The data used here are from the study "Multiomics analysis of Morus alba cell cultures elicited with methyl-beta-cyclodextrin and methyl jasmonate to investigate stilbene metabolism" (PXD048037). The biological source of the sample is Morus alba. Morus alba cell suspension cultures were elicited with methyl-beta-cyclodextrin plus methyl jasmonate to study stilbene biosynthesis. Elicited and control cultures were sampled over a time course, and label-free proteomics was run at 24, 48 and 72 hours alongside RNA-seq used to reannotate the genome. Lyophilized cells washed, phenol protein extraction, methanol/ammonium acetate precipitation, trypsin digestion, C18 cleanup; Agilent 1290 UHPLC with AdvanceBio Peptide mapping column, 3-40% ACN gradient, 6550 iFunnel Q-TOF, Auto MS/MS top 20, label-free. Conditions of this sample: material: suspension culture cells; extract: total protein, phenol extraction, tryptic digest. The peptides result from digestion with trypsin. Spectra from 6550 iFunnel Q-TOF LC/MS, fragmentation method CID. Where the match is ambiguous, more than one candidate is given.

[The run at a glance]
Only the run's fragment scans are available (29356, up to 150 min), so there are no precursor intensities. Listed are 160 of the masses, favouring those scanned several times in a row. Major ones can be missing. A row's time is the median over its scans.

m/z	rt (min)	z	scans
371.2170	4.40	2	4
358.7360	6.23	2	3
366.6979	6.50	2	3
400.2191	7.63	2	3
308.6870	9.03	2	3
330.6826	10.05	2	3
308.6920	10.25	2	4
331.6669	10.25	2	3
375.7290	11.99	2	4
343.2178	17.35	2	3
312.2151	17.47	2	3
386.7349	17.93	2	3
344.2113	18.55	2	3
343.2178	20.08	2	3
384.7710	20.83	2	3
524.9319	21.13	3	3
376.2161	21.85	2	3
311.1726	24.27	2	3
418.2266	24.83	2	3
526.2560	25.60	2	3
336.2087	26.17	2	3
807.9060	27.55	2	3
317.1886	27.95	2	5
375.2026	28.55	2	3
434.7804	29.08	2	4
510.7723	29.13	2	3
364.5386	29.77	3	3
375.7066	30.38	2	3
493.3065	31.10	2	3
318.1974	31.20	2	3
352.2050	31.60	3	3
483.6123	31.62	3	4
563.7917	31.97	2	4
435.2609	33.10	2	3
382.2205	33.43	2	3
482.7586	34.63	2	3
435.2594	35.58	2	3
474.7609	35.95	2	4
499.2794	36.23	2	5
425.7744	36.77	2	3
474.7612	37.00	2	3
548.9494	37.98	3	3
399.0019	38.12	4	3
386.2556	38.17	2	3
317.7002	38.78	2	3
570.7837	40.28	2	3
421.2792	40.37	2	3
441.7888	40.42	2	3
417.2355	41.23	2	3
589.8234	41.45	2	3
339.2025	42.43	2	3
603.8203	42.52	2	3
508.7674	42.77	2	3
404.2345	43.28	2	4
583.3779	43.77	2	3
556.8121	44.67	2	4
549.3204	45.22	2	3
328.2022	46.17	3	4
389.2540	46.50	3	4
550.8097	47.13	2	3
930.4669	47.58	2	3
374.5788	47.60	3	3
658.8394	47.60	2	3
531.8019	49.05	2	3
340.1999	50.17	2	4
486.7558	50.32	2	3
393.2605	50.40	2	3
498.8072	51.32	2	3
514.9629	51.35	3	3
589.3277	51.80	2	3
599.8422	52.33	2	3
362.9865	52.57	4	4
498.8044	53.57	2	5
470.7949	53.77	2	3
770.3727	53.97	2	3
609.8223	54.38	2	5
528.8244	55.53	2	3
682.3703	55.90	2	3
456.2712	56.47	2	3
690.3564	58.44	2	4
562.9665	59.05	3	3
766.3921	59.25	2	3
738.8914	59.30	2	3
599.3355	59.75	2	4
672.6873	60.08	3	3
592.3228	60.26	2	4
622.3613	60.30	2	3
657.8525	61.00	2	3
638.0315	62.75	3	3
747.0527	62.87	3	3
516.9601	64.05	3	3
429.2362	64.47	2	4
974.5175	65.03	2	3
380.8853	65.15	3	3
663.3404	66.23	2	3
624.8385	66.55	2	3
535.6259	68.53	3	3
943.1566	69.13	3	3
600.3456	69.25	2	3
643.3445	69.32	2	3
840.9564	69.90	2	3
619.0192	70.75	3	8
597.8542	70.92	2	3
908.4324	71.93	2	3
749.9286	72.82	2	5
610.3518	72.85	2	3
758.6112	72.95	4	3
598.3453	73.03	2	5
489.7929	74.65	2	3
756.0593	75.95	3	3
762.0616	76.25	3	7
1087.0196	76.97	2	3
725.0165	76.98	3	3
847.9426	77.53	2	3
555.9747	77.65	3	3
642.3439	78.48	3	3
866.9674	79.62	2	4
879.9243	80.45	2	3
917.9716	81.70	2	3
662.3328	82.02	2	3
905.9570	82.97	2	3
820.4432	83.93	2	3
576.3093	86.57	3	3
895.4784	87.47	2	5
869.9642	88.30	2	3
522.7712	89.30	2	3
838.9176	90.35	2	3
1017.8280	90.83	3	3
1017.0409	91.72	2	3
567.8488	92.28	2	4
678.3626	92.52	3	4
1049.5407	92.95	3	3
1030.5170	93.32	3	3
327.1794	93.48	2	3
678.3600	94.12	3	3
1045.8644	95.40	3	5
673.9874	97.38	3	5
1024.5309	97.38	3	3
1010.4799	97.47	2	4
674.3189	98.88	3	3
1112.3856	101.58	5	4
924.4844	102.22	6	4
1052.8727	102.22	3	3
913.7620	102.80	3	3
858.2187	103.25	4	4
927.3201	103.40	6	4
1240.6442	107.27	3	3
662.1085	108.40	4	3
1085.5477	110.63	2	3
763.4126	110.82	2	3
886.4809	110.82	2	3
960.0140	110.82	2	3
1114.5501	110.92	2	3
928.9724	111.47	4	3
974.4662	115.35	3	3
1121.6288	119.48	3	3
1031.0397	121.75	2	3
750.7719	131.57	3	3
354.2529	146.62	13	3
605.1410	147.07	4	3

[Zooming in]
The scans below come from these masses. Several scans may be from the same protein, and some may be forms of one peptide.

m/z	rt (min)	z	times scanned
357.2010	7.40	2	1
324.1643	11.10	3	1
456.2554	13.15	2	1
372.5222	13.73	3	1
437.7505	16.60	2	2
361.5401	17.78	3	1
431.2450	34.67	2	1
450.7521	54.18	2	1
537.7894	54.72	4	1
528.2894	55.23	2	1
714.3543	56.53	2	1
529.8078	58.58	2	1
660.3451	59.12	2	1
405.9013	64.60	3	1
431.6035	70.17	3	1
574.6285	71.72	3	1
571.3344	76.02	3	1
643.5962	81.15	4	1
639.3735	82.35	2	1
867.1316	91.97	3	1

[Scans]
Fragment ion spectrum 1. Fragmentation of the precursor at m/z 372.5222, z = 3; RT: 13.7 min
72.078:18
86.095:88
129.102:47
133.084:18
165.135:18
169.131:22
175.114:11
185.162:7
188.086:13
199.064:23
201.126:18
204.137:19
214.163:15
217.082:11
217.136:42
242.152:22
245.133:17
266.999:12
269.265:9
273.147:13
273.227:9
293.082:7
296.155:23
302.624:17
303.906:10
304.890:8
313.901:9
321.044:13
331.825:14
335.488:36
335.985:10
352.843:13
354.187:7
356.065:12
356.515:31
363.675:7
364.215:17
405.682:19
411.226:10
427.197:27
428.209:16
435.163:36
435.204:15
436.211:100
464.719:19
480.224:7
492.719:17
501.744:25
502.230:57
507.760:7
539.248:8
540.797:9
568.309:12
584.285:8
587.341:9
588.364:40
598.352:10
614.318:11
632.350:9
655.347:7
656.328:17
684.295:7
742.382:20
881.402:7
Plausible peptides:
1. LMESSNHIGK	0.99
Protein: Quinone oxidoreductase PIG3 (L484_006383, W9RDH2, Morus notabilis)
Peak assignments:
72.078:18 ?
86.095:88 imm(L/I)
129.102:47 y1-H2O
133.084:18 ?
165.135:18 ?
169.131:22 ?
175.114:11 ?
185.162:7 ?
188.086:13 ?
199.064:23 ?
201.126:18 ?
204.137:19 y2
214.163:15 ?
217.082:11 ?
217.136:42 a2
242.152:22 ?
245.133:17 b2
266.999:12 ?
269.265:9 ?
273.147:13 ?
273.227:9 ?
293.082:7 ?
296.155:23 ?
302.624:17 ?
303.906:10 ?
304.890:8 ?
313.901:9 ?
321.044:13 ?
331.825:14 ?
335.488:36 ?
335.985:10 ?
352.843:13 ?
354.187:7 ?
356.065:12 ?
356.515:31 ?
363.675:7 ?
364.215:17 ?
405.682:19 ?
411.226:10 ?
427.197:27 ?
428.209:16 ?
435.163:36 ?
435.204:15 ?
436.211:100 y8++
464.719:19 ?
480.224:7 ?
492.719:17 ?
501.744:25 y9++
502.230:57 ?
507.760:7 ?
539.248:8 ?
540.797:9 ?
568.309:12 y5
584.285:8 ?
587.341:9 ?
588.364:40 ?
598.352:10 ?
614.318:11 ?
632.350:9 ?
655.347:7 y6
656.328:17 ?
684.295:7 ?
742.382:20 y7
881.402:7 ?

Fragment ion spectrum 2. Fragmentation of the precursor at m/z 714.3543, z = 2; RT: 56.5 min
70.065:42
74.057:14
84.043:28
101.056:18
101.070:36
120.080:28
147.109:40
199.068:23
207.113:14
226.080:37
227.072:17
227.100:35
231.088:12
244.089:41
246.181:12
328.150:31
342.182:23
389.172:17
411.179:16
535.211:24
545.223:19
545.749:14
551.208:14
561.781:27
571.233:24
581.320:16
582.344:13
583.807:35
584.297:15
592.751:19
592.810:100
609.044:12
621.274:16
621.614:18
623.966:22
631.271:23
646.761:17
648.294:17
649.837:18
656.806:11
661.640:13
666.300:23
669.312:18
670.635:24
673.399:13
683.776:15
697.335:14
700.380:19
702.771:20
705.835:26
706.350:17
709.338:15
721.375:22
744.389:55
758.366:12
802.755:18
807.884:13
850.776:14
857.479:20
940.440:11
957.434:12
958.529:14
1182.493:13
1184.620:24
Plausible peptides:
1. ENPETIYSFTVK	0.99
Protein: Glutathione peroxidase (L484_024291, W9QS90, Morus notabilis)
Peak assignments:
70.065:42 imm(P)
74.057:14 ?
84.043:28 imm(E-H2O)
101.056:18 ?
101.070:36 ?
120.080:28 imm(F)
147.109:40 ?
199.068:23 ?
207.113:14 ?
226.080:37 b2-H2O
227.072:17 ?
227.100:35 ?
231.088:12 ?
244.089:41 b2
246.181:12 y2
328.150:31 int. PET
342.182:23 ?
389.172:17 ?
411.179:16 ?
535.211:24 ?
545.223:19 ?
545.749:14 ?
551.208:14 ?
561.781:27 ?
571.233:24 b5
581.320:16 y5
582.344:13 ?
583.807:35 y10-H2O++
584.297:15 y10-NH3++
592.751:19 ?
592.810:100 y10++
609.044:12 ?
621.274:16 ?
621.614:18 ?
623.966:22 ?
631.271:23 ?
646.761:17 ?
648.294:17 ?
649.837:18 y11++
656.806:11 ?
661.640:13 ?
666.300:23 b6-H2O
669.312:18 ?
670.635:24 ?
673.399:13 ?
683.776:15 ?
697.335:14 ?
700.380:19 ?
702.771:20 ?
705.835:26 prec-NH3++
706.350:17 ?
709.338:15 ?
721.375:22 ?
744.389:55 y6
758.366:12 ?
802.755:18 ?
807.884:13 ?
850.776:14 ?
857.479:20 y7
940.440:11 ?
957.434:12 ?
958.529:14 y8
1182.493:13 ?
1184.620:24 y10

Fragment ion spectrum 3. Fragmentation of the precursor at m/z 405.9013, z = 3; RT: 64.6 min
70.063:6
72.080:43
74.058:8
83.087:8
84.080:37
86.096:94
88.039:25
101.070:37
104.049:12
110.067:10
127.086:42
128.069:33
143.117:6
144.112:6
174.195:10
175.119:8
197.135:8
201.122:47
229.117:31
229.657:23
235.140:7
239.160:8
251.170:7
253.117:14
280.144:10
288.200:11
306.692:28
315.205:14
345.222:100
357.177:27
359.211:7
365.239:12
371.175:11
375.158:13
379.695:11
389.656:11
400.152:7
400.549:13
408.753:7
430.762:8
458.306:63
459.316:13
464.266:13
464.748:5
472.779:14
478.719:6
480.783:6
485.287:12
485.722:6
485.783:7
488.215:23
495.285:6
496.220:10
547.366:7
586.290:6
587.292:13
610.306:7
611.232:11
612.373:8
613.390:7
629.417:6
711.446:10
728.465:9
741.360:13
Plausible peptides:
1. DLQMVK[+43.0058]IGLR	0.90
Protein: Prohibitin (L484_010535, W9R5K3, Morus notabilis)
Peak assignments:
70.063:6 ?
72.080:43 imm(V)
74.058:8 ?
83.087:8 ?
84.080:37 ?
86.096:94 imm(L/I)
88.039:25 a1
101.070:37 imm(Q)
104.049:12 ?
110.067:10 ?
127.086:42 ?
128.069:33 ?
143.117:6 ?
144.112:6 ?
174.195:10 ?
175.119:8 y1
197.135:8 ?
201.122:47 a2
229.117:31 b2
229.657:23 y4++
235.140:7 ?
239.160:8 ?
251.170:7 ?
253.117:14 ?
280.144:10 ?
288.200:11 y2
306.692:28 y5-NH3++
315.205:14 y5++
345.222:100 y3
357.177:27 b3
359.211:7 ?
365.239:12 ?
371.175:11 b6-NH3++
375.158:13 ?
379.695:11 b6++
389.656:11 ?
400.152:7 ?
400.549:13 ?
408.753:7 ?
430.762:8 ?
458.306:63 y4
459.316:13 ?
464.266:13 ?
464.748:5 b8++
472.779:14 ?
478.719:6 ?
480.783:6 ?
485.287:12 ?
485.722:6 ?
485.783:7 y8-NH3++
488.215:23 b4
495.285:6 ?
496.220:10 ?
547.366:7 ?
586.290:6 ?
587.292:13 b5
610.306:7 ?
611.232:11 ?
612.373:8 y5-NH3
613.390:7 ?
629.417:6 y5
711.446:10 y6-NH3
728.465:9 y6
741.360:13 b6-NH3

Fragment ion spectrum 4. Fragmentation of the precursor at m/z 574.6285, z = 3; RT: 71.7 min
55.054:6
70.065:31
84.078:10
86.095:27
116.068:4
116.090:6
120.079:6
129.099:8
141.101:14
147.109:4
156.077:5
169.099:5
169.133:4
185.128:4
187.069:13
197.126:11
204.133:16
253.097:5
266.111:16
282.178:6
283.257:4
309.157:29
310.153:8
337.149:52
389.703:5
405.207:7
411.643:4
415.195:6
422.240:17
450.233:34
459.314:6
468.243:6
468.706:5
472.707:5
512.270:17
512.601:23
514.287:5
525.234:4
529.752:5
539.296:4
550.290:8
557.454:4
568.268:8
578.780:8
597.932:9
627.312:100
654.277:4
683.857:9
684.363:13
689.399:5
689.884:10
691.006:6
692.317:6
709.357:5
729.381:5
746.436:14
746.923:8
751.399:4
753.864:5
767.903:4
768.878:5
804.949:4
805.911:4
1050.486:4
Plausible peptides:
1. EGPALPVLDHMIEDGK picked at isotope +1	0.99
Protein: Caffeoyl-CoA O-methyltransferase (L484_027504, W9S8U4, Morus notabilis)
Peak assignments:
55.054:6 ?
70.065:31 imm(P)
84.078:10 ?
86.095:27 imm(L/I)
116.068:4 ?
116.090:6 ?
120.079:6 ?
129.099:8 ?
141.101:14 ?
147.109:4 ?
156.077:5 ?
169.099:5 ?
169.133:4 int. PV-CO
185.128:4 int. AL
187.069:13 b2
197.126:11 int. PV
204.133:16 y2
253.097:5 ?
266.111:16 b3-H2O
282.178:6 int. PAL
283.257:4 ?
309.157:29 ?
310.153:8 ?
337.149:52 b4-H2O
389.703:5 ?
405.207:7 ?
411.643:4 ?
415.195:6 y7++
422.240:17 ?
450.233:34 b5-H2O
459.314:6 ?
468.243:6 b5
468.706:5 ?
472.707:5 y8++
512.270:17 y14+++
512.601:23 y14+++ iso1
514.287:5 ?
525.234:4 ?
529.752:5 ?
539.296:4 ?
550.290:8 ?
557.454:4 ?
568.268:8 ?
578.780:8 y10++
597.932:9 ?
627.312:100 y11++
654.277:4 ?
683.857:9 y12++
684.363:13 y12++ iso1
689.399:5 ?
689.884:10 ?
691.006:6 ?
692.317:6 y6
709.357:5 ?
729.381:5 ?
746.436:14 ?
746.923:8 ?
751.399:4 ?
753.864:5 ?
767.903:4 y14++
768.878:5 ?
804.949:4 ?
805.911:4 ?
1050.486:4 ?

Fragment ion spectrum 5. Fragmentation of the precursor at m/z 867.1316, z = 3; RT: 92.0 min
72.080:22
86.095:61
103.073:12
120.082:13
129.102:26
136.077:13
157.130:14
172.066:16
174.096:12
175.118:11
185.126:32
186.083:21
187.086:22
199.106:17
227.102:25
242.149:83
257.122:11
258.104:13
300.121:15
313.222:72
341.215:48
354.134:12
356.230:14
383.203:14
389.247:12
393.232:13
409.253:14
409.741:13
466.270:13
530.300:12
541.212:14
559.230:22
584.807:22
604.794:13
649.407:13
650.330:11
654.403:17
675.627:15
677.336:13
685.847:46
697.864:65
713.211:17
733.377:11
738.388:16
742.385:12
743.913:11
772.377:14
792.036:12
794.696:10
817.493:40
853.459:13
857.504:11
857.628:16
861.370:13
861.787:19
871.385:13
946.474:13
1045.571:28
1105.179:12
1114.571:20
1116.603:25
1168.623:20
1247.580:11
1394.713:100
Plausible peptides:
1. AEGEATSAK[+43.0058]LIGQAIANNPAFITLR	0.75
Protein: Prohibitin (L484_010535, W9R5K3, Morus notabilis), if the peptide is right
Peak assignments:
72.080:22 ?
86.095:61 imm(L/I)
103.073:12 ?
120.082:13 imm(F)
129.102:26 ?
136.077:13 ?
157.130:14 ?
172.066:16 ?
174.096:12 ?
175.118:11 y1
185.126:32 ?
186.083:21 ?
187.086:22 ?
199.106:17 ?
227.102:25 ?
242.149:83 ?
257.122:11 int. GQA
258.104:13 b3
300.121:15 ?
313.222:72 ?
341.215:48 ?
354.134:12 ?
356.230:14 int. AK[+43.0058]L
383.203:14 ?
389.247:12 y3
393.232:13 ?
409.253:14 y7++
409.741:13 ?
466.270:13 y8++
530.300:12 ?
541.212:14 ?
559.230:22 b6
584.807:22 ?
604.794:13 ?
649.407:13 y5
650.330:11 b13++
654.403:17 ?
675.627:15 ?
677.336:13 b14-NH3++
685.847:46 b14++
697.864:65 ?
713.211:17 ?
733.377:11 b15-H2O++
738.388:16 ?
742.385:12 b15++
743.913:11 ?
772.377:14 ?
792.036:12 ?
794.696:10 ?
817.493:40 y7
853.459:13 ?
857.504:11 ?
857.628:16 ?
861.370:13 ?
861.787:19 ?
871.385:13 b9-NH3
946.474:13 ?
1045.571:28 y9
1105.179:12 ?
1114.571:20 b11
1116.603:25 y10
1168.623:20 ?
1247.580:11 ?
1394.713:100 ?

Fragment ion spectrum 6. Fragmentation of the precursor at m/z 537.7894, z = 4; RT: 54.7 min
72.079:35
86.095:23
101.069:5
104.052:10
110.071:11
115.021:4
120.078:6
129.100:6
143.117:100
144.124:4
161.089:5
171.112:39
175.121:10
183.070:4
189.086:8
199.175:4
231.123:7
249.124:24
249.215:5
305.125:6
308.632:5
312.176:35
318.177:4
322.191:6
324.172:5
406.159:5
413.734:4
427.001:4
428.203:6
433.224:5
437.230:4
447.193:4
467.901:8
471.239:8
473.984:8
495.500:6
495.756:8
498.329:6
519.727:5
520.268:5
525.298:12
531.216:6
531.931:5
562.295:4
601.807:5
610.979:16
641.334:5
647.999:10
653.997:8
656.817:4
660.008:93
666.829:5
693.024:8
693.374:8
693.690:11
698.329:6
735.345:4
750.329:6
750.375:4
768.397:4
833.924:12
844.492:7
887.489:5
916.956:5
Plausible peptides:
1. AVFEELKETPHVVELDHR	0.85
Protein: Glutaredoxin domain-containing protein (L484_024302, W9QHE7, Morus notabilis)
Peak assignments:
72.079:35 imm(V)
86.095:23 imm(L/I)
101.069:5 ?
104.052:10 ?
110.071:11 imm(H)
115.021:4 ?
120.078:6 imm(F)
129.100:6 ?
143.117:100 a2
144.124:4 ?
161.089:5 ?
171.112:39 b2
175.121:10 y1
183.070:4 ?
189.086:8 ?
199.175:4 ?
231.123:7 ?
249.124:24 ?
249.215:5 ?
305.125:6 ?
308.632:5 ?
312.176:35 y2
318.177:4 b3
322.191:6 ?
324.172:5 ?
406.159:5 int. FEE
413.734:4 ?
427.001:4 ?
428.203:6 ?
433.224:5 ?
437.230:4 ?
447.193:4 ?
467.901:8 ?
471.239:8 ?
473.984:8 ?
495.500:6 ?
495.756:8 ?
498.329:6 ?
519.727:5 ?
520.268:5 ?
525.298:12 ?
531.216:6 ?
531.931:5 ?
562.295:4 int. PHVVE
601.807:5 y10++
610.979:16 y15+++
641.334:5 b11++
647.999:10 ?
653.997:8 ?
656.817:4 ?
660.008:93 y16+++
666.829:5 ?
693.024:8 y17+++
693.374:8 ?
693.690:11 ?
698.329:6 ?
735.345:4 ?
750.329:6 ?
750.375:4 y6-H2O
768.397:4 y6
833.924:12 ?
844.492:7 ?
887.489:5 ?
916.956:5 ?

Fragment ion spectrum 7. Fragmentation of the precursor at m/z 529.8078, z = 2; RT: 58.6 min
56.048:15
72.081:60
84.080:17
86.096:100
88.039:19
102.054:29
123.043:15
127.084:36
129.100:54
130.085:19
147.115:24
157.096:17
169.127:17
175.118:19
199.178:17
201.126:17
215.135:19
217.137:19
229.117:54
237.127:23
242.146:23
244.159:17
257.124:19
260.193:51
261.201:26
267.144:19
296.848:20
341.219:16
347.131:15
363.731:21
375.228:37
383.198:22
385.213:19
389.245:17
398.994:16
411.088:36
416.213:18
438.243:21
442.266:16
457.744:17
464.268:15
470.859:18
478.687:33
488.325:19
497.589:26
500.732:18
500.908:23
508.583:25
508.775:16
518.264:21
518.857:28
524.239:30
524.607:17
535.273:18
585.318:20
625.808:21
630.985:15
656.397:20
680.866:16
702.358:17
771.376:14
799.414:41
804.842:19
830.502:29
Plausible peptides:
1. VEDLKVDLK	0.95
Protein: RACK1-like protein (A0A192GQJ1, Morus notabilis)
Peak assignments:
56.048:15 ?
72.081:60 imm(V)
84.080:17 imm(K-NH3)
86.096:100 imm(L/I)
88.039:19 imm(D)
102.054:29 imm(E)
123.043:15 ?
127.084:36 ?
129.100:54 y1-H2O
130.085:19 y1-NH3
147.115:24 y1
157.096:17 ?
169.127:17 ?
175.118:19 ?
199.178:17 ?
201.126:17 a2
215.135:19 ?
217.137:19 ?
229.117:54 b2
237.127:23 ?
242.146:23 ?
244.159:17 ?
257.124:19 ?
260.193:51 y2
261.201:26 ?
267.144:19 ?
296.848:20 ?
341.219:16 ?
347.131:15 ?
363.731:21 ?
375.228:37 y3
383.198:22 ?
385.213:19 ?
389.245:17 ?
398.994:16 ?
411.088:36 ?
416.213:18 ?
438.243:21 ?
442.266:16 ?
457.744:17 ?
464.268:15 ?
470.859:18 ?
478.687:33 ?
488.325:19 ?
497.589:26 ?
500.732:18 ?
500.908:23 ?
508.583:25 ?
508.775:16 ?
518.264:21 ?
518.857:28 ?
524.239:30 ?
524.607:17 ?
535.273:18 ?
585.318:20 b5
625.808:21 ?
630.985:15 ?
656.397:20 ?
680.866:16 ?
702.358:17 ?
771.376:14 ?
799.414:41 b7
804.842:19 ?
830.502:29 y7

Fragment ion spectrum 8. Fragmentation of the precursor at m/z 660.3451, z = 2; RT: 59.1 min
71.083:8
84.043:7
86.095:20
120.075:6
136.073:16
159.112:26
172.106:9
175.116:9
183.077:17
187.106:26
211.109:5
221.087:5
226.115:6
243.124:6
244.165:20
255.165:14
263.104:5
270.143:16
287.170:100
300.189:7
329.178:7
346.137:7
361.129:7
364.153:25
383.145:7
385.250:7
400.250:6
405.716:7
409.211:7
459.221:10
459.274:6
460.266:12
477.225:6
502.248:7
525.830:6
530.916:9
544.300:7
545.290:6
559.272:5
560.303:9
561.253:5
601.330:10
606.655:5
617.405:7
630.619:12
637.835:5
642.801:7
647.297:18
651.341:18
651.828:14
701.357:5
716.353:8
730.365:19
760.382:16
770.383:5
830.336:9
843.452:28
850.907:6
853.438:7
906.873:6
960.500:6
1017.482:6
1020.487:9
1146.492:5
Plausible peptides:
1. EAYLIETDPLR	0.99
Protein: DCD domain-containing protein (L484_010208, W9RSQ4, Morus notabilis)
Peak assignments:
71.083:8 ?
84.043:7 imm(E-H2O)
86.095:20 imm(L/I)
120.075:6 ?
136.073:16 imm(Y)
159.112:26 ?
172.106:9 ?
175.116:9 y1
183.077:17 b2-H2O
187.106:26 ?
211.109:5 ?
221.087:5 ?
226.115:6 ?
243.124:6 ?
244.165:20 ?
255.165:14 ?
263.104:5 ?
270.143:16 ?
287.170:100 ?
300.189:7 ?
329.178:7 ?
346.137:7 b3-H2O
361.129:7 ?
364.153:25 b3
383.145:7 ?
385.250:7 y3
400.250:6 ?
405.716:7 ?
409.211:7 ?
459.221:10 b4-H2O
459.274:6 ?
460.266:12 ?
477.225:6 b4
502.248:7 ?
525.830:6 ?
530.916:9 ?
544.300:7 ?
545.290:6 ?
559.272:5 ?
560.303:9 y9++
561.253:5 ?
601.330:10 y5
606.655:5 ?
617.405:7 ?
630.619:12 ?
637.835:5 ?
642.801:7 ?
647.297:18 ?
651.341:18 prec-H2O++
651.828:14 prec-NH3++
701.357:5 b6-H2O
716.353:8 ?
730.365:19 y6
760.382:16 ?
770.383:5 ?
830.336:9 ?
843.452:28 y7
850.907:6 ?
853.438:7 ?
906.873:6 ?
960.500:6 ?
1017.482:6 ?
1020.487:9 ?
1146.492:5 ?

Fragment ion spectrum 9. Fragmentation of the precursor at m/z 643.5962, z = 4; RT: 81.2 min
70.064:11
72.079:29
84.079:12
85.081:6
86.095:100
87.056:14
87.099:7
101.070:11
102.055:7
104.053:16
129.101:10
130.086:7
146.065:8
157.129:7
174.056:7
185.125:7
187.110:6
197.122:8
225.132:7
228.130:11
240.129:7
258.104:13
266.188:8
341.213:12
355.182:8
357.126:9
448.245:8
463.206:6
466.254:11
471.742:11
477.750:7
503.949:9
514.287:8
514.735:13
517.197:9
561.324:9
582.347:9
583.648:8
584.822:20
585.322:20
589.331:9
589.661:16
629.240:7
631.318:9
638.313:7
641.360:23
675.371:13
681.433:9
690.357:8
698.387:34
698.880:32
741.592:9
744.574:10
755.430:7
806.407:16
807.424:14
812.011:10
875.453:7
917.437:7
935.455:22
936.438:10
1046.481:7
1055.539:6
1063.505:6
Plausible peptides:
1. KVFLHSDDLLLNLQEMNLETAK	0.99
Protein: Prohibitin (L484_010535, W9R5K3, Morus notabilis)
Peak assignments:
70.064:11 ?
72.079:29 imm(V)
84.079:12 ?
85.081:6 ?
86.095:100 imm(L/I)
87.056:14 imm(N)
87.099:7 imm(L/I) iso1
101.070:11 imm(Q)
102.055:7 imm(E)
104.053:16 imm(M)
129.101:10 y1-H2O
130.086:7 y1-NH3
146.065:8 ?
157.129:7 ?
174.056:7 ?
185.125:7 ?
187.110:6 ?
197.122:8 ?
225.132:7 ?
228.130:11 ?
240.129:7 ?
258.104:13 ?
266.188:8 ?
341.213:12 ?
355.182:8 ?
357.126:9 ?
448.245:8 y4
463.206:6 ?
466.254:11 ?
471.742:11 b8++
477.750:7 ?
503.949:9 ?
514.287:8 ?
514.735:13 ?
517.197:9 ?
561.324:9 y5
582.347:9 ?
583.648:8 ?
584.822:20 b10++
585.322:20 b10++ iso1
589.331:9 b15+++
589.661:16 b15+++ iso1
629.240:7 ?
631.318:9 ?
638.313:7 ?
641.360:23 b11++
675.371:13 y6
681.433:9 ?
690.357:8 ?
698.387:34 b12++
698.880:32 ?
741.592:9 ?
744.574:10 ?
755.430:7 ?
806.407:16 y7
807.424:14 ?
812.011:10 ?
875.453:7 ?
917.437:7 y8-H2O
935.455:22 y8
936.438:10 ?
1046.481:7 y9-NH3
1055.539:6 b9
1063.505:6 y9

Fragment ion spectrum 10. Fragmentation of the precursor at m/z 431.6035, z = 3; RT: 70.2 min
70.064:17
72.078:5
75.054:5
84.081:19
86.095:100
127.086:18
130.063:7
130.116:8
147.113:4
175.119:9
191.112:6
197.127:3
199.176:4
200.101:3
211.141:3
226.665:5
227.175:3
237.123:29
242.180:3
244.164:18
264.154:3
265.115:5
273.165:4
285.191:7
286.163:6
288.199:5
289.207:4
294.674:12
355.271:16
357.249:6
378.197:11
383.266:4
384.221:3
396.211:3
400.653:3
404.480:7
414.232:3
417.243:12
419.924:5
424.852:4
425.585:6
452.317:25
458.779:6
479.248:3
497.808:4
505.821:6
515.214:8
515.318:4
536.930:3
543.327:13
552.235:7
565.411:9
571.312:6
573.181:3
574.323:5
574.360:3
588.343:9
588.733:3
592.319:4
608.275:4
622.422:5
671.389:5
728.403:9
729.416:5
Plausible peptides:
1. KIIPLGQWLPK	0.90
Protein: Gamma carbonic anhydrase-like 2 (L484_010119, W9QC98, Morus notabilis)
Peak assignments:
70.064:17 imm(P)
72.078:5 ?
75.054:5 ?
84.081:19 imm(K-NH3)
86.095:100 imm(L/I)
127.086:18 ?
130.063:7 ?
130.116:8 ?
147.113:4 y1
175.119:9 ?
191.112:6 ?
197.127:3 ?
199.176:4 ?
200.101:3 ?
211.141:3 ?
226.665:5 b4++
227.175:3 int. II
237.123:29 ?
242.180:3 ?
244.164:18 y2
264.154:3 ?
265.115:5 ?
273.165:4 ?
285.191:7 ?
286.163:6 ?
288.199:5 ?
289.207:4 ?
294.674:12 ?
355.271:16 b3
357.249:6 y3
378.197:11 ?
383.266:4 ?
384.221:3 ?
396.211:3 ?
400.653:3 ?
404.480:7 ?
414.232:3 ?
417.243:12 ?
419.924:5 ?
424.852:4 ?
425.585:6 ?
452.317:25 b4
458.779:6 ?
479.248:3 ?
497.808:4 ?
505.821:6 ?
515.214:8 ?
515.318:4 ?
536.930:3 ?
543.327:13 y4
552.235:7 ?
565.411:9 b5
571.312:6 ?
573.181:3 ?
574.323:5 ?
574.360:3 ?
588.343:9 ?
588.733:3 ?
592.319:4 ?
608.275:4 ?
622.422:5 b6
671.389:5 y5
728.403:9 y6
729.416:5 ?

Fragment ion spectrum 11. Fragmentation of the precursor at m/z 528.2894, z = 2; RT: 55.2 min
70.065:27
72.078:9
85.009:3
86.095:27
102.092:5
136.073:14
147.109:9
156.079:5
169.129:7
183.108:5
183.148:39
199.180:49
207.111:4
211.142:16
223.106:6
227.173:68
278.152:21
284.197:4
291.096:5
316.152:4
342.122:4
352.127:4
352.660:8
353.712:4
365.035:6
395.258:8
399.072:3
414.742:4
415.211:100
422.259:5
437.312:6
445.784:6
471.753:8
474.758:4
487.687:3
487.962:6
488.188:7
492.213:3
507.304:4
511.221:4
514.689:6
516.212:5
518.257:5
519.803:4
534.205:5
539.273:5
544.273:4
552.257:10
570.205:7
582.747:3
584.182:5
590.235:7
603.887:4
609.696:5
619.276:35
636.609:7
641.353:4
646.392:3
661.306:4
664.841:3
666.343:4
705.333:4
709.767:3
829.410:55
Plausible peptides:
1. ILPLPEDMK	0.70
Protein: Protein DCL (L484_015949, W9QW41, Morus notabilis), if the peptide is right
Peak assignments:
70.065:27 imm(P)
72.078:9 ?
85.009:3 ?
86.095:27 imm(L/I)
102.092:5 ?
136.073:14 ?
147.109:9 ?
156.079:5 ?
169.129:7 ?
183.108:5 ?
183.148:39 int. LP-CO
199.180:49 a2
207.111:4 ?
211.142:16 int. LP
223.106:6 ?
227.173:68 b2
278.152:21 y2
284.197:4 ?
291.096:5 ?
316.152:4 ?
342.122:4 ?
352.127:4 ?
352.660:8 ?
353.712:4 ?
365.035:6 ?
395.258:8 ?
399.072:3 ?
414.742:4 ?
415.211:100 y7++
422.259:5 ?
437.312:6 b4
445.784:6 ?
471.753:8 y8++
474.758:4 ?
487.687:3 ?
487.962:6 ?
488.188:7 ?
492.213:3 ?
507.304:4 ?
511.221:4 ?
514.689:6 ?
516.212:5 ?
518.257:5 ?
519.803:4 ?
534.205:5 ?
539.273:5 ?
544.273:4 ?
552.257:10 ?
570.205:7 ?
582.747:3 ?
584.182:5 ?
590.235:7 ?
603.887:4 ?
609.696:5 ?
619.276:35 y5
636.609:7 ?
641.353:4 ?
646.392:3 ?
661.306:4 ?
664.841:3 ?
666.343:4 ?
705.333:4 ?
709.767:3 ?
829.410:55 y7

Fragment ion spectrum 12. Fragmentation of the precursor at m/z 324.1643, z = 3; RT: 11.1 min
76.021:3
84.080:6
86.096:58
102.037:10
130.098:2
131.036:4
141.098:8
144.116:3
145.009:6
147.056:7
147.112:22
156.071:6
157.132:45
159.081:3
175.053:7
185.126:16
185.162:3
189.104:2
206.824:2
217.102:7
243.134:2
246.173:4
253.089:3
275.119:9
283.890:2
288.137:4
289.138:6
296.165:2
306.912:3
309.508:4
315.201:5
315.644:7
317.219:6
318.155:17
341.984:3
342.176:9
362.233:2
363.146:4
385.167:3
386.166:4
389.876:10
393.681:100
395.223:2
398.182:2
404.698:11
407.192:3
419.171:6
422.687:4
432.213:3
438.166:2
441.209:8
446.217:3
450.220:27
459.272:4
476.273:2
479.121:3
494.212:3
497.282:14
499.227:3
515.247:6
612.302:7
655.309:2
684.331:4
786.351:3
Plausible peptides:
1. ALCADHNVK	0.99
Protein: 40S ribosomal protein S12 (L484_003301, W9RC98, Morus notabilis)
Peak assignments:
76.021:3 ?
84.080:6 imm(K-NH3)
86.096:58 imm(L/I)
102.037:10 ?
130.098:2 ?
131.036:4 ?
141.098:8 ?
144.116:3 ?
145.009:6 ?
147.056:7 int. CA-CO
147.112:22 y1
156.071:6 ?
157.132:45 a2
159.081:3 ?
175.053:7 int. CA
185.126:16 b2
185.162:3 ?
189.104:2 ?
206.824:2 ?
217.102:7 ?
243.134:2 ?
246.173:4 ?
253.089:3 int. DH
275.119:9 ?
283.890:2 ?
288.137:4 b3
289.138:6 ?
296.165:2 ?
306.912:3 ?
309.508:4 ?
315.201:5 ?
315.644:7 ?
317.219:6 ?
318.155:17 prec-H2O+++
341.984:3 ?
342.176:9 y6++
362.233:2 ?
363.146:4 b7++
385.167:3 y7-NH3++
386.166:4 ?
389.876:10 ?
393.681:100 y7++
395.223:2 ?
398.182:2 ?
404.698:11 ?
407.192:3 ?
419.171:6 ?
422.687:4 ?
432.213:3 ?
438.166:2 ?
441.209:8 y8-H2O++
446.217:3 ?
450.220:27 y8++
459.272:4 ?
476.273:2 ?
479.121:3 ?
494.212:3 ?
497.282:14 y4
499.227:3 ?
515.247:6 ?
612.302:7 y5
655.309:2 ?
684.331:4 ?
786.351:3 y7

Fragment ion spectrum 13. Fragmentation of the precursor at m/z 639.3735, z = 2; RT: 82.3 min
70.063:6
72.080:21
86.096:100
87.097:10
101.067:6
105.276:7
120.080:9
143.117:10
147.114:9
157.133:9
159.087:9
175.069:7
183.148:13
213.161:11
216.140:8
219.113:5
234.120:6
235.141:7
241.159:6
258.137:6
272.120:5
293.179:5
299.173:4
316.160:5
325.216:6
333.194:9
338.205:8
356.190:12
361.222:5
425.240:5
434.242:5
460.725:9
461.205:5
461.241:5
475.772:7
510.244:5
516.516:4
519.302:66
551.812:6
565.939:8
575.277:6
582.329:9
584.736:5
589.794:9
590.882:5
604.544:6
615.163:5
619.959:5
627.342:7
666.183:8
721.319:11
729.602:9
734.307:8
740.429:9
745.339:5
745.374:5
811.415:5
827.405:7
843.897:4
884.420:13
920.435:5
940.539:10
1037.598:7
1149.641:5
Plausible peptides:
1. [+27.9949]-VLPSIIHETLK	0.85
Protein: Prohibitin (L484_010535, W9R5K3, Morus notabilis)
Peak assignments:
70.063:6 imm(P)
72.080:21 imm(V)
86.096:100 imm(L/I)
87.097:10 imm(L/I) iso1
101.067:6 ?
105.276:7 ?
120.080:9 ?
143.117:10 ?
147.114:9 y1
157.133:9 ?
159.087:9 ?
175.069:7 ?
183.148:13 ?
213.161:11 a2
216.140:8 ?
219.113:5 ?
234.120:6 ?
235.141:7 ?
241.159:6 b2
258.137:6 ?
272.120:5 ?
293.179:5 ?
299.173:4 ?
316.160:5 ?
325.216:6 ?
333.194:9 ?
338.205:8 b3
356.190:12 ?
361.222:5 ?
425.240:5 b4
434.242:5 ?
460.725:9 ?
461.205:5 ?
461.241:5 ?
475.772:7 ?
510.244:5 ?
516.516:4 ?
519.302:66 y9++
551.812:6 ?
565.939:8 ?
575.277:6 ?
582.329:9 ?
584.736:5 ?
589.794:9 ?
590.882:5 ?
604.544:6 ?
615.163:5 ?
619.959:5 ?
627.342:7 y5
666.183:8 ?
721.319:11 ?
729.602:9 ?
734.307:8 ?
740.429:9 y6
745.339:5 ?
745.374:5 ?
811.415:5 ?
827.405:7 ?
843.897:4 ?
884.420:13 ?
920.435:5 ?
940.539:10 y8
1037.598:7 y9
1149.641:5 ?

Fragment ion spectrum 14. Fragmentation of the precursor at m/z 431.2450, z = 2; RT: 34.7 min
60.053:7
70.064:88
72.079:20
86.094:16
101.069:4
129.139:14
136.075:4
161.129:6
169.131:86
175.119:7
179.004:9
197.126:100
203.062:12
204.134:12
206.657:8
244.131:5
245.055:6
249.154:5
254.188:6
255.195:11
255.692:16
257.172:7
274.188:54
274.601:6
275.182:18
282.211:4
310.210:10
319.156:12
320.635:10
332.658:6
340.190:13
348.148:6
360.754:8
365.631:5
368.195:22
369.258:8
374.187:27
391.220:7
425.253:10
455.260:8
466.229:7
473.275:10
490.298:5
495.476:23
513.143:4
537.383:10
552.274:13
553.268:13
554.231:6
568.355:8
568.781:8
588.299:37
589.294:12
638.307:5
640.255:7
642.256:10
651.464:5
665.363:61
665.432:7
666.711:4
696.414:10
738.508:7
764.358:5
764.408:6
Plausible peptides:
1. PVIYDVR	0.85
Protein: Prohibitin (L484_010535, W9R5K3, Morus notabilis)
Peak assignments:
60.053:7 ?
70.064:88 imm(P)
72.079:20 imm(V)
86.094:16 imm(L/I)
101.069:4 ?
129.139:14 ?
136.075:4 imm(Y)
161.129:6 ?
169.131:86 a2
175.119:7 y1
179.004:9 ?
197.126:100 b2
203.062:12 ?
204.134:12 ?
206.657:8 ?
244.131:5 ?
245.055:6 ?
249.154:5 ?
254.188:6 ?
255.195:11 ?
255.692:16 ?
257.172:7 ?
274.188:54 y2
274.601:6 ?
275.182:18 ?
282.211:4 ?
310.210:10 b3
319.156:12 ?
320.635:10 ?
332.658:6 ?
340.190:13 ?
348.148:6 ?
360.754:8 ?
365.631:5 ?
368.195:22 ?
369.258:8 ?
374.187:27 ?
391.220:7 ?
425.253:10 ?
455.260:8 b4-H2O
466.229:7 ?
473.275:10 b4
490.298:5 ?
495.476:23 ?
513.143:4 ?
537.383:10 ?
552.274:13 y4
553.268:13 ?
554.231:6 ?
568.355:8 ?
568.781:8 ?
588.299:37 b5
589.294:12 ?
638.307:5 ?
640.255:7 ?
642.256:10 ?
651.464:5 ?
665.363:61 y5
665.432:7 ?
666.711:4 ?
696.414:10 ?
738.508:7 ?
764.358:5 ?
764.408:6 ?

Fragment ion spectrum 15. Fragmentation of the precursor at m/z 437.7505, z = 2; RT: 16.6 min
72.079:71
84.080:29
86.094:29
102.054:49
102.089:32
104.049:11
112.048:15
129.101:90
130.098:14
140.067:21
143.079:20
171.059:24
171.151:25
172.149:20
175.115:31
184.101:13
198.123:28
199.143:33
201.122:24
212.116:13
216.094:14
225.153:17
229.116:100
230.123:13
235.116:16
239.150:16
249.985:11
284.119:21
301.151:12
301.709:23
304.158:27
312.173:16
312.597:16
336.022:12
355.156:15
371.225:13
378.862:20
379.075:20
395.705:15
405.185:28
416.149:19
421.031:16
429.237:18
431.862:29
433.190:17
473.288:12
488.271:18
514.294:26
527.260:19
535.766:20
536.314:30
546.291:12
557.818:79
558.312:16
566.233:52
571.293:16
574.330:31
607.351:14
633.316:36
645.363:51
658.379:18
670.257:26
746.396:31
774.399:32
Plausible peptides:
1. VEATALNR picked at isotope +1	0.75
Protein: Quinone oxidoreductase PIG3 (L484_006383, W9RDH2, Morus notabilis), if the peptide is right
Peak assignments:
72.079:71 imm(V)
84.080:29 ?
86.094:29 imm(L/I)
102.054:49 imm(E)
102.089:32 ?
104.049:11 ?
112.048:15 ?
129.101:90 ?
130.098:14 ?
140.067:21 ?
143.079:20 ?
171.059:24 ?
171.151:25 ?
172.149:20 ?
175.115:31 y1
184.101:13 ?
198.123:28 ?
199.143:33 ?
201.122:24 a2
212.116:13 ?
216.094:14 ?
225.153:17 ?
229.116:100 b2
230.123:13 ?
235.116:16 ?
239.150:16 ?
249.985:11 ?
284.119:21 ?
301.151:12 ?
301.709:23 ?
304.158:27 ?
312.173:16 ?
312.597:16 ?
336.022:12 ?
355.156:15 ?
371.225:13 ?
378.862:20 ?
379.075:20 ?
395.705:15 ?
405.185:28 ?
416.149:19 ?
421.031:16 ?
429.237:18 ?
431.862:29 ?
433.190:17 ?
473.288:12 y4
488.271:18 ?
514.294:26 ?
527.260:19 ?
535.766:20 ?
536.314:30 ?
546.291:12 ?
557.818:79 ?
558.312:16 ?
566.233:52 ?
571.293:16 ?
574.330:31 y5
607.351:14 ?
633.316:36 ?
645.363:51 y6
658.379:18 ?
670.257:26 ?
746.396:31 ?
774.399:32 y7

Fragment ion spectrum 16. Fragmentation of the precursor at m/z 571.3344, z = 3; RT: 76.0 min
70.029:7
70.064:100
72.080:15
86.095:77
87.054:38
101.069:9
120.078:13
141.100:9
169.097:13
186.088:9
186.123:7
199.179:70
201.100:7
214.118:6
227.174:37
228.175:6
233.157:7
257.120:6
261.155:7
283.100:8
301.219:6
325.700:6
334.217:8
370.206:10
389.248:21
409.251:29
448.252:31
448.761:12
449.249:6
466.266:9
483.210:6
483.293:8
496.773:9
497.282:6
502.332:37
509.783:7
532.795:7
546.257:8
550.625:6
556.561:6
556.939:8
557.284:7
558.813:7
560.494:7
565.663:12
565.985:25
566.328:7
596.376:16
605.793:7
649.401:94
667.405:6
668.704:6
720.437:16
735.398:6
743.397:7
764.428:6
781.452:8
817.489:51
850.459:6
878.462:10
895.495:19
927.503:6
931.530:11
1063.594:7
Plausible peptides:
1. LIGQAIANNPAFITLR	0.99
Protein: Prohibitin (L484_010535, W9R5K3, Morus notabilis)
Peak assignments:
70.029:7 ?
70.064:100 imm(P)
72.080:15 ?
86.095:77 imm(L/I)
87.054:38 imm(N)
101.069:9 imm(Q)
120.078:13 imm(F)
141.100:9 int. PA-CO
169.097:13 int. PA
186.088:9 int. GQ
186.123:7 y3-H2O++
199.179:70 a2
201.100:7 ?
214.118:6 ?
227.174:37 b2
228.175:6 ?
233.157:7 ?
257.120:6 ?
261.155:7 ?
283.100:8 ?
301.219:6 ?
325.700:6 ?
334.217:8 ?
370.206:10 int. IGQA
389.248:21 y3
409.251:29 y7++
448.252:31 ?
448.761:12 ?
449.249:6 ?
466.266:9 y8++
483.210:6 ?
483.293:8 b5
496.773:9 ?
497.282:6 ?
502.332:37 y4
509.783:7 ?
532.795:7 ?
546.257:8 ?
550.625:6 ?
556.561:6 ?
556.939:8 ?
557.284:7 ?
558.813:7 y10++
560.494:7 ?
565.663:12 prec-NH3+++
565.985:25 ?
566.328:7 ?
596.376:16 b6
605.793:7 ?
649.401:94 y5
667.405:6 b7
668.704:6 ?
720.437:16 y6
735.398:6 ?
743.397:7 y14++
764.428:6 b8-NH3
781.452:8 b8
817.489:51 y7
850.459:6 ?
878.462:10 b9-NH3
895.495:19 b9
927.503:6 ?
931.530:11 y8
1063.594:7 b11

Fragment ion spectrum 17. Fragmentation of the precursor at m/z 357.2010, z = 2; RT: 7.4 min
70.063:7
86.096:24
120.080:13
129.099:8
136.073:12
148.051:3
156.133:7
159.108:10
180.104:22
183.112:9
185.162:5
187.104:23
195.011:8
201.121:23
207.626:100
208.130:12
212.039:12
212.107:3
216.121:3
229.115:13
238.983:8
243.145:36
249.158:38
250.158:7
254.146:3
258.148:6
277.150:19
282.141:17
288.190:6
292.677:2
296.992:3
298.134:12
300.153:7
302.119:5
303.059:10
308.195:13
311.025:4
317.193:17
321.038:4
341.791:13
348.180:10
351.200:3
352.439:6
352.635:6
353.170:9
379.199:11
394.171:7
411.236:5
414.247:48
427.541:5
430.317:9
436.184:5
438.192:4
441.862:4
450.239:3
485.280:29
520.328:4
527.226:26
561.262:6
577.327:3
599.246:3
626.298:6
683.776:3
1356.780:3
Plausible peptides:
1. EVAPAAR	0.80
Protein: 18 kDa Sin3-associated polypeptide (L484_023149, W9S970, Morus notabilis), if the peptide is right
Peak assignments:
70.063:7 imm(P)
86.096:24 ?
120.080:13 ?
129.099:8 ?
136.073:12 ?
148.051:3 ?
156.133:7 ?
159.108:10 ?
180.104:22 ?
183.112:9 ?
185.162:5 ?
187.104:23 ?
195.011:8 ?
201.121:23 a2
207.626:100 y4++
208.130:12 ?
212.039:12 ?
212.107:3 ?
216.121:3 ?
229.115:13 b2
238.983:8 ?
243.145:36 y5++
249.158:38 ?
250.158:7 ?
254.146:3 ?
258.148:6 ?
277.150:19 ?
282.141:17 b3-H2O
288.190:6 ?
292.677:2 y6++
296.992:3 ?
298.134:12 ?
300.153:7 b3
302.119:5 ?
303.059:10 ?
308.195:13 ?
311.025:4 ?
317.193:17 y3
321.038:4 ?
341.791:13 ?
348.180:10 ?
351.200:3 ?
352.439:6 ?
352.635:6 ?
353.170:9 ?
379.199:11 b4-H2O
394.171:7 ?
411.236:5 ?
414.247:48 y4
427.541:5 ?
430.317:9 ?
436.184:5 ?
438.192:4 ?
441.862:4 ?
450.239:3 b5-H2O
485.280:29 y5
520.328:4 ?
527.226:26 ?
561.262:6 ?
577.327:3 ?
599.246:3 ?
626.298:6 ?
683.776:3 ?
1356.780:3 ?

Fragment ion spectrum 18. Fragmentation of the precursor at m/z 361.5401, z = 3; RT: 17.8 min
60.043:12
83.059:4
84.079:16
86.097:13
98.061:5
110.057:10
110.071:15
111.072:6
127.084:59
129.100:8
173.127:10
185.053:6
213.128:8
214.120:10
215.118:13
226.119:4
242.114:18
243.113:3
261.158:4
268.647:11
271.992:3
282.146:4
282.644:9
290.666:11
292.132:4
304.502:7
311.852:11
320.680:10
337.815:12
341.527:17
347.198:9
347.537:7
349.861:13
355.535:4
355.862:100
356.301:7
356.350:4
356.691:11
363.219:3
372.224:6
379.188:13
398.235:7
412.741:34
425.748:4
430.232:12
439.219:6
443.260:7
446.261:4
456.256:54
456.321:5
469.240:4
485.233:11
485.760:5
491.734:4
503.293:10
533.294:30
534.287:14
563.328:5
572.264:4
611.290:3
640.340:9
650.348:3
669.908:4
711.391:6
Plausible peptides:
1. K[+43.0058]SLAHGGLTR	0.80
2. [+43.0058]-KSLAHGGLTR	0.05
Protein: 40S ribosomal protein S12 (L484_003301, W9RC98, Morus notabilis)
Peak assignments (first sequence):
60.043:12 ?
83.059:4 ?
84.079:16 ?
86.097:13 imm(L/I)
98.061:5 ?
110.057:10 ?
110.071:15 imm(H)
111.072:6 ?
127.084:59 ?
129.100:8 ?
173.127:10 ?
185.053:6 ?
213.128:8 b4-H2O++
214.120:10 ?
215.118:13 ?
226.119:4 ?
242.114:18 b2-NH3
243.113:3 ?
261.158:4 ?
268.647:11 ?
271.992:3 ?
282.146:4 b5-NH3++
282.644:9 ?
290.666:11 b5++
292.132:4 ?
304.502:7 ?
311.852:11 ?
320.680:10 y6++
337.815:12 ?
341.527:17 ?
347.198:9 y7-H2O++
347.537:7 ?
349.861:13 ?
355.535:4 prec-H2O+++
355.862:100 prec-NH3+++
356.301:7 ?
356.350:4 ?
356.691:11 ?
363.219:3 ?
372.224:6 b3
379.188:13 ?
398.235:7 ?
412.741:34 y8++
425.748:4 ?
430.232:12 ?
439.219:6 ?
443.260:7 b4
446.261:4 ?
456.256:54 y9++
456.321:5 ?
469.240:4 ?
485.233:11 ?
485.760:5 ?
491.734:4 ?
503.293:10 y5
533.294:30 ?
534.287:14 ?
563.328:5 ?
572.264:4 ?
611.290:3 ?
640.340:9 ?
650.348:3 ?
669.908:4 ?
711.391:6 y7

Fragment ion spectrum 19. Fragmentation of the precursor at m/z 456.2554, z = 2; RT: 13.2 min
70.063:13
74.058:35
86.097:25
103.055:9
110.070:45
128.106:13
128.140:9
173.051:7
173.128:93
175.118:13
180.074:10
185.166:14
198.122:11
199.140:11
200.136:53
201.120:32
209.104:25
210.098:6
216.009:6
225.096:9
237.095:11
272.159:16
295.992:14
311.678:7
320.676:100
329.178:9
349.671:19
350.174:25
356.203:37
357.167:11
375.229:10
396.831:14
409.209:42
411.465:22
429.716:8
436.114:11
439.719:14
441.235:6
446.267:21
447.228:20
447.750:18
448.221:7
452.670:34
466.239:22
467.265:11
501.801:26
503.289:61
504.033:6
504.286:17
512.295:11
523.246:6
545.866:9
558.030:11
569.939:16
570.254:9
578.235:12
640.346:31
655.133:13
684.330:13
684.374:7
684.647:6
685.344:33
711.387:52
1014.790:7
Plausible peptides:
1. SLAHGGLTR	0.95
Protein: 40S ribosomal protein S12 (L484_003301, W9RC98, Morus notabilis)
Peak assignments:
70.063:13 ?
74.058:35 imm(T)
86.097:25 imm(L/I)
103.055:9 ?
110.070:45 imm(H)
128.106:13 ?
128.140:9 ?
173.051:7 ?
173.128:93 a2
175.118:13 y1
180.074:10 ?
185.166:14 ?
198.122:11 ?
199.140:11 ?
200.136:53 ?
201.120:32 b2
209.104:25 ?
210.098:6 ?
216.009:6 ?
225.096:9 ?
237.095:11 ?
272.159:16 b3
295.992:14 ?
311.678:7 y6-H2O++
320.676:100 y6++
329.178:9 int. GGLT
349.671:19 ?
350.174:25 ?
356.203:37 y7++
357.167:11 ?
375.229:10 ?
396.831:14 ?
409.209:42 b4
411.465:22 ?
429.716:8 ?
436.114:11 ?
439.719:14 ?
441.235:6 ?
446.267:21 y4
447.228:20 ?
447.750:18 ?
448.221:7 b5-H2O
452.670:34 ?
466.239:22 b5
467.265:11 ?
501.801:26 ?
503.289:61 y5
504.033:6 ?
504.286:17 ?
512.295:11 ?
523.246:6 ?
545.866:9 ?
558.030:11 ?
569.939:16 ?
570.254:9 ?
578.235:12 ?
640.346:31 y6
655.133:13 ?
684.330:13 ?
684.374:7 ?
684.647:6 ?
685.344:33 ?
711.387:52 y7
1014.790:7 ?

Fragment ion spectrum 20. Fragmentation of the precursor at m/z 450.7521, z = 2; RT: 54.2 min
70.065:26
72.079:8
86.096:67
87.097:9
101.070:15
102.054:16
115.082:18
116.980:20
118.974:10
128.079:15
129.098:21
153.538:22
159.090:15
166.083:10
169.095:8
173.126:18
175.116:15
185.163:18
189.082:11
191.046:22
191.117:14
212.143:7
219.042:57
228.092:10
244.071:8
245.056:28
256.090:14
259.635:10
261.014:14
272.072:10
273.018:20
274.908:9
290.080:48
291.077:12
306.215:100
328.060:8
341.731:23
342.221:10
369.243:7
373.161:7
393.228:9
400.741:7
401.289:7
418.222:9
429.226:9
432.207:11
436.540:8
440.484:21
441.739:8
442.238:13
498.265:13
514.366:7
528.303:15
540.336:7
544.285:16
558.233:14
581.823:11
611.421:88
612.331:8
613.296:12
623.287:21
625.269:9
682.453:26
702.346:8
Plausible peptides:
1. [+27.9949]-TC[+57.0215]PLLLR	0.70
2. T[+27.9949]C[+57.0215]PLLLR	0.20
Protein: 18 kDa Sin3-associated polypeptide (L484_023149, W9S970, Morus notabilis)
Peak assignments (first sequence):
70.065:26 imm(P)
72.079:8 ?
86.096:67 imm(L/I)
87.097:9 imm(L/I) iso1
101.070:15 ?
102.054:16 a1
115.082:18 ?
116.980:20 ?
118.974:10 ?
128.079:15 ?
129.098:21 ?
153.538:22 ?
159.090:15 ?
166.083:10 ?
169.095:8 ?
173.126:18 ?
175.116:15 y1
185.163:18 ?
189.082:11 ?
191.046:22 ?
191.117:14 ?
212.143:7 ?
219.042:57 ?
228.092:10 ?
244.071:8 ?
245.056:28 ?
256.090:14 ?
259.635:10 ?
261.014:14 ?
272.072:10 b2-H2O
273.018:20 ?
274.908:9 ?
290.080:48 b2
291.077:12 ?
306.215:100 y5++
328.060:8 ?
341.731:23 ?
342.221:10 ?
369.243:7 ?
373.161:7 ?
393.228:9 ?
400.741:7 ?
401.289:7 y3
418.222:9 ?
429.226:9 ?
432.207:11 ?
436.540:8 ?
440.484:21 ?
441.739:8 prec-H2O++
442.238:13 prec-NH3++
498.265:13 ?
514.366:7 y4
528.303:15 ?
540.336:7 ?
544.285:16 ?
558.233:14 ?
581.823:11 ?
611.421:88 y5
612.331:8 ?
613.296:12 b5
623.287:21 ?
625.269:9 ?
682.453:26 ?
702.346:8 ?

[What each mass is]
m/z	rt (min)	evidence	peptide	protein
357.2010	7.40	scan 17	EVAPAAR (uncertain)	18 kDa Sin3-associated polypeptide (W9S970), if the peptide is right
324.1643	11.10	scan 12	ALCADHNVK	40S ribosomal protein S12 (W9RC98)
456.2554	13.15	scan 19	SLAHGGLTR	40S ribosomal protein S12 (W9RC98)
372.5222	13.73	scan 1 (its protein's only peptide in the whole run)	LMESSNHIGK	Quinone oxidoreductase PIG3 (W9RDH2) (rests on one peptide)
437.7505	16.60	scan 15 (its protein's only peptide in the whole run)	VEATALNR picked at isotope +1 (uncertain)	Quinone oxidoreductase PIG3 (W9RDH2), if the peptide is right (rests on one peptide)
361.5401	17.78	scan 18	K[+43.0058]SLAHGGLTR (site uncertain)	40S ribosomal protein S12 (W9RC98)
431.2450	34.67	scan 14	PVIYDVR	Prohibitin (W9R5K3)
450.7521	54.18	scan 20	[+27.9949]-TC[+57.0215]PLLLR (site uncertain)	18 kDa Sin3-associated polypeptide (W9S970)
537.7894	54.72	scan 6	AVFEELKETPHVVELDHR	Glutaredoxin domain-containing protein (W9QHE7)
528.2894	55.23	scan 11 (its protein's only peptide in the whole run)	ILPLPEDMK (uncertain)	Protein DCL (W9QW41), if the peptide is right (rests on one peptide)
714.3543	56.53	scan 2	ENPETIYSFTVK	Glutathione peroxidase (W9QS90)
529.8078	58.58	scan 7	VEDLKVDLK	RACK1-like protein (A0A192GQJ1)
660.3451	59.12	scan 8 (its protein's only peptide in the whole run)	EAYLIETDPLR	DCD domain-containing protein (W9RSQ4) (rests on one peptide)
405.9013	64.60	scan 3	DLQMVK[+43.0058]IGLR	Prohibitin (W9R5K3)
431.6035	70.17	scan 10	KIIPLGQWLPK	Gamma carbonic anhydrase-like 2 (W9QC98)
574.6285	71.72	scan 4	EGPALPVLDHMIEDGK picked at isotope +1	Caffeoyl-CoA O-methyltransferase (W9S8U4)
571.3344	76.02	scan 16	LIGQAIANNPAFITLR	Prohibitin (W9R5K3)
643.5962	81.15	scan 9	KVFLHSDDLLLNLQEMNLETAK	Prohibitin (W9R5K3)
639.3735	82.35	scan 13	[+27.9949]-VLPSIIHETLK	Prohibitin (W9R5K3)
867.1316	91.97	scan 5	AEGEATSAK[+43.0058]LIGQAIANNPAFITLR (uncertain)	Prohibitin (W9R5K3), if the peptide is right

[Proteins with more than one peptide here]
- Scans 3, 9, 13, 14 and 16: 5 peptides of Prohibitin (L484_010535, W9R5K3, Morus notabilis). These scans cover residues 74-80, 94-103, 128-138, 233-248 and 266-287 of its 288 residues. Scan 5 may belong here too.
- Scans 12, 18 and 19: 3 peptides of 40S ribosomal protein S12 (L484_003301, W9RC98, Morus notabilis). These scans cover residues 13-22 and 56-64 of its 120 residues.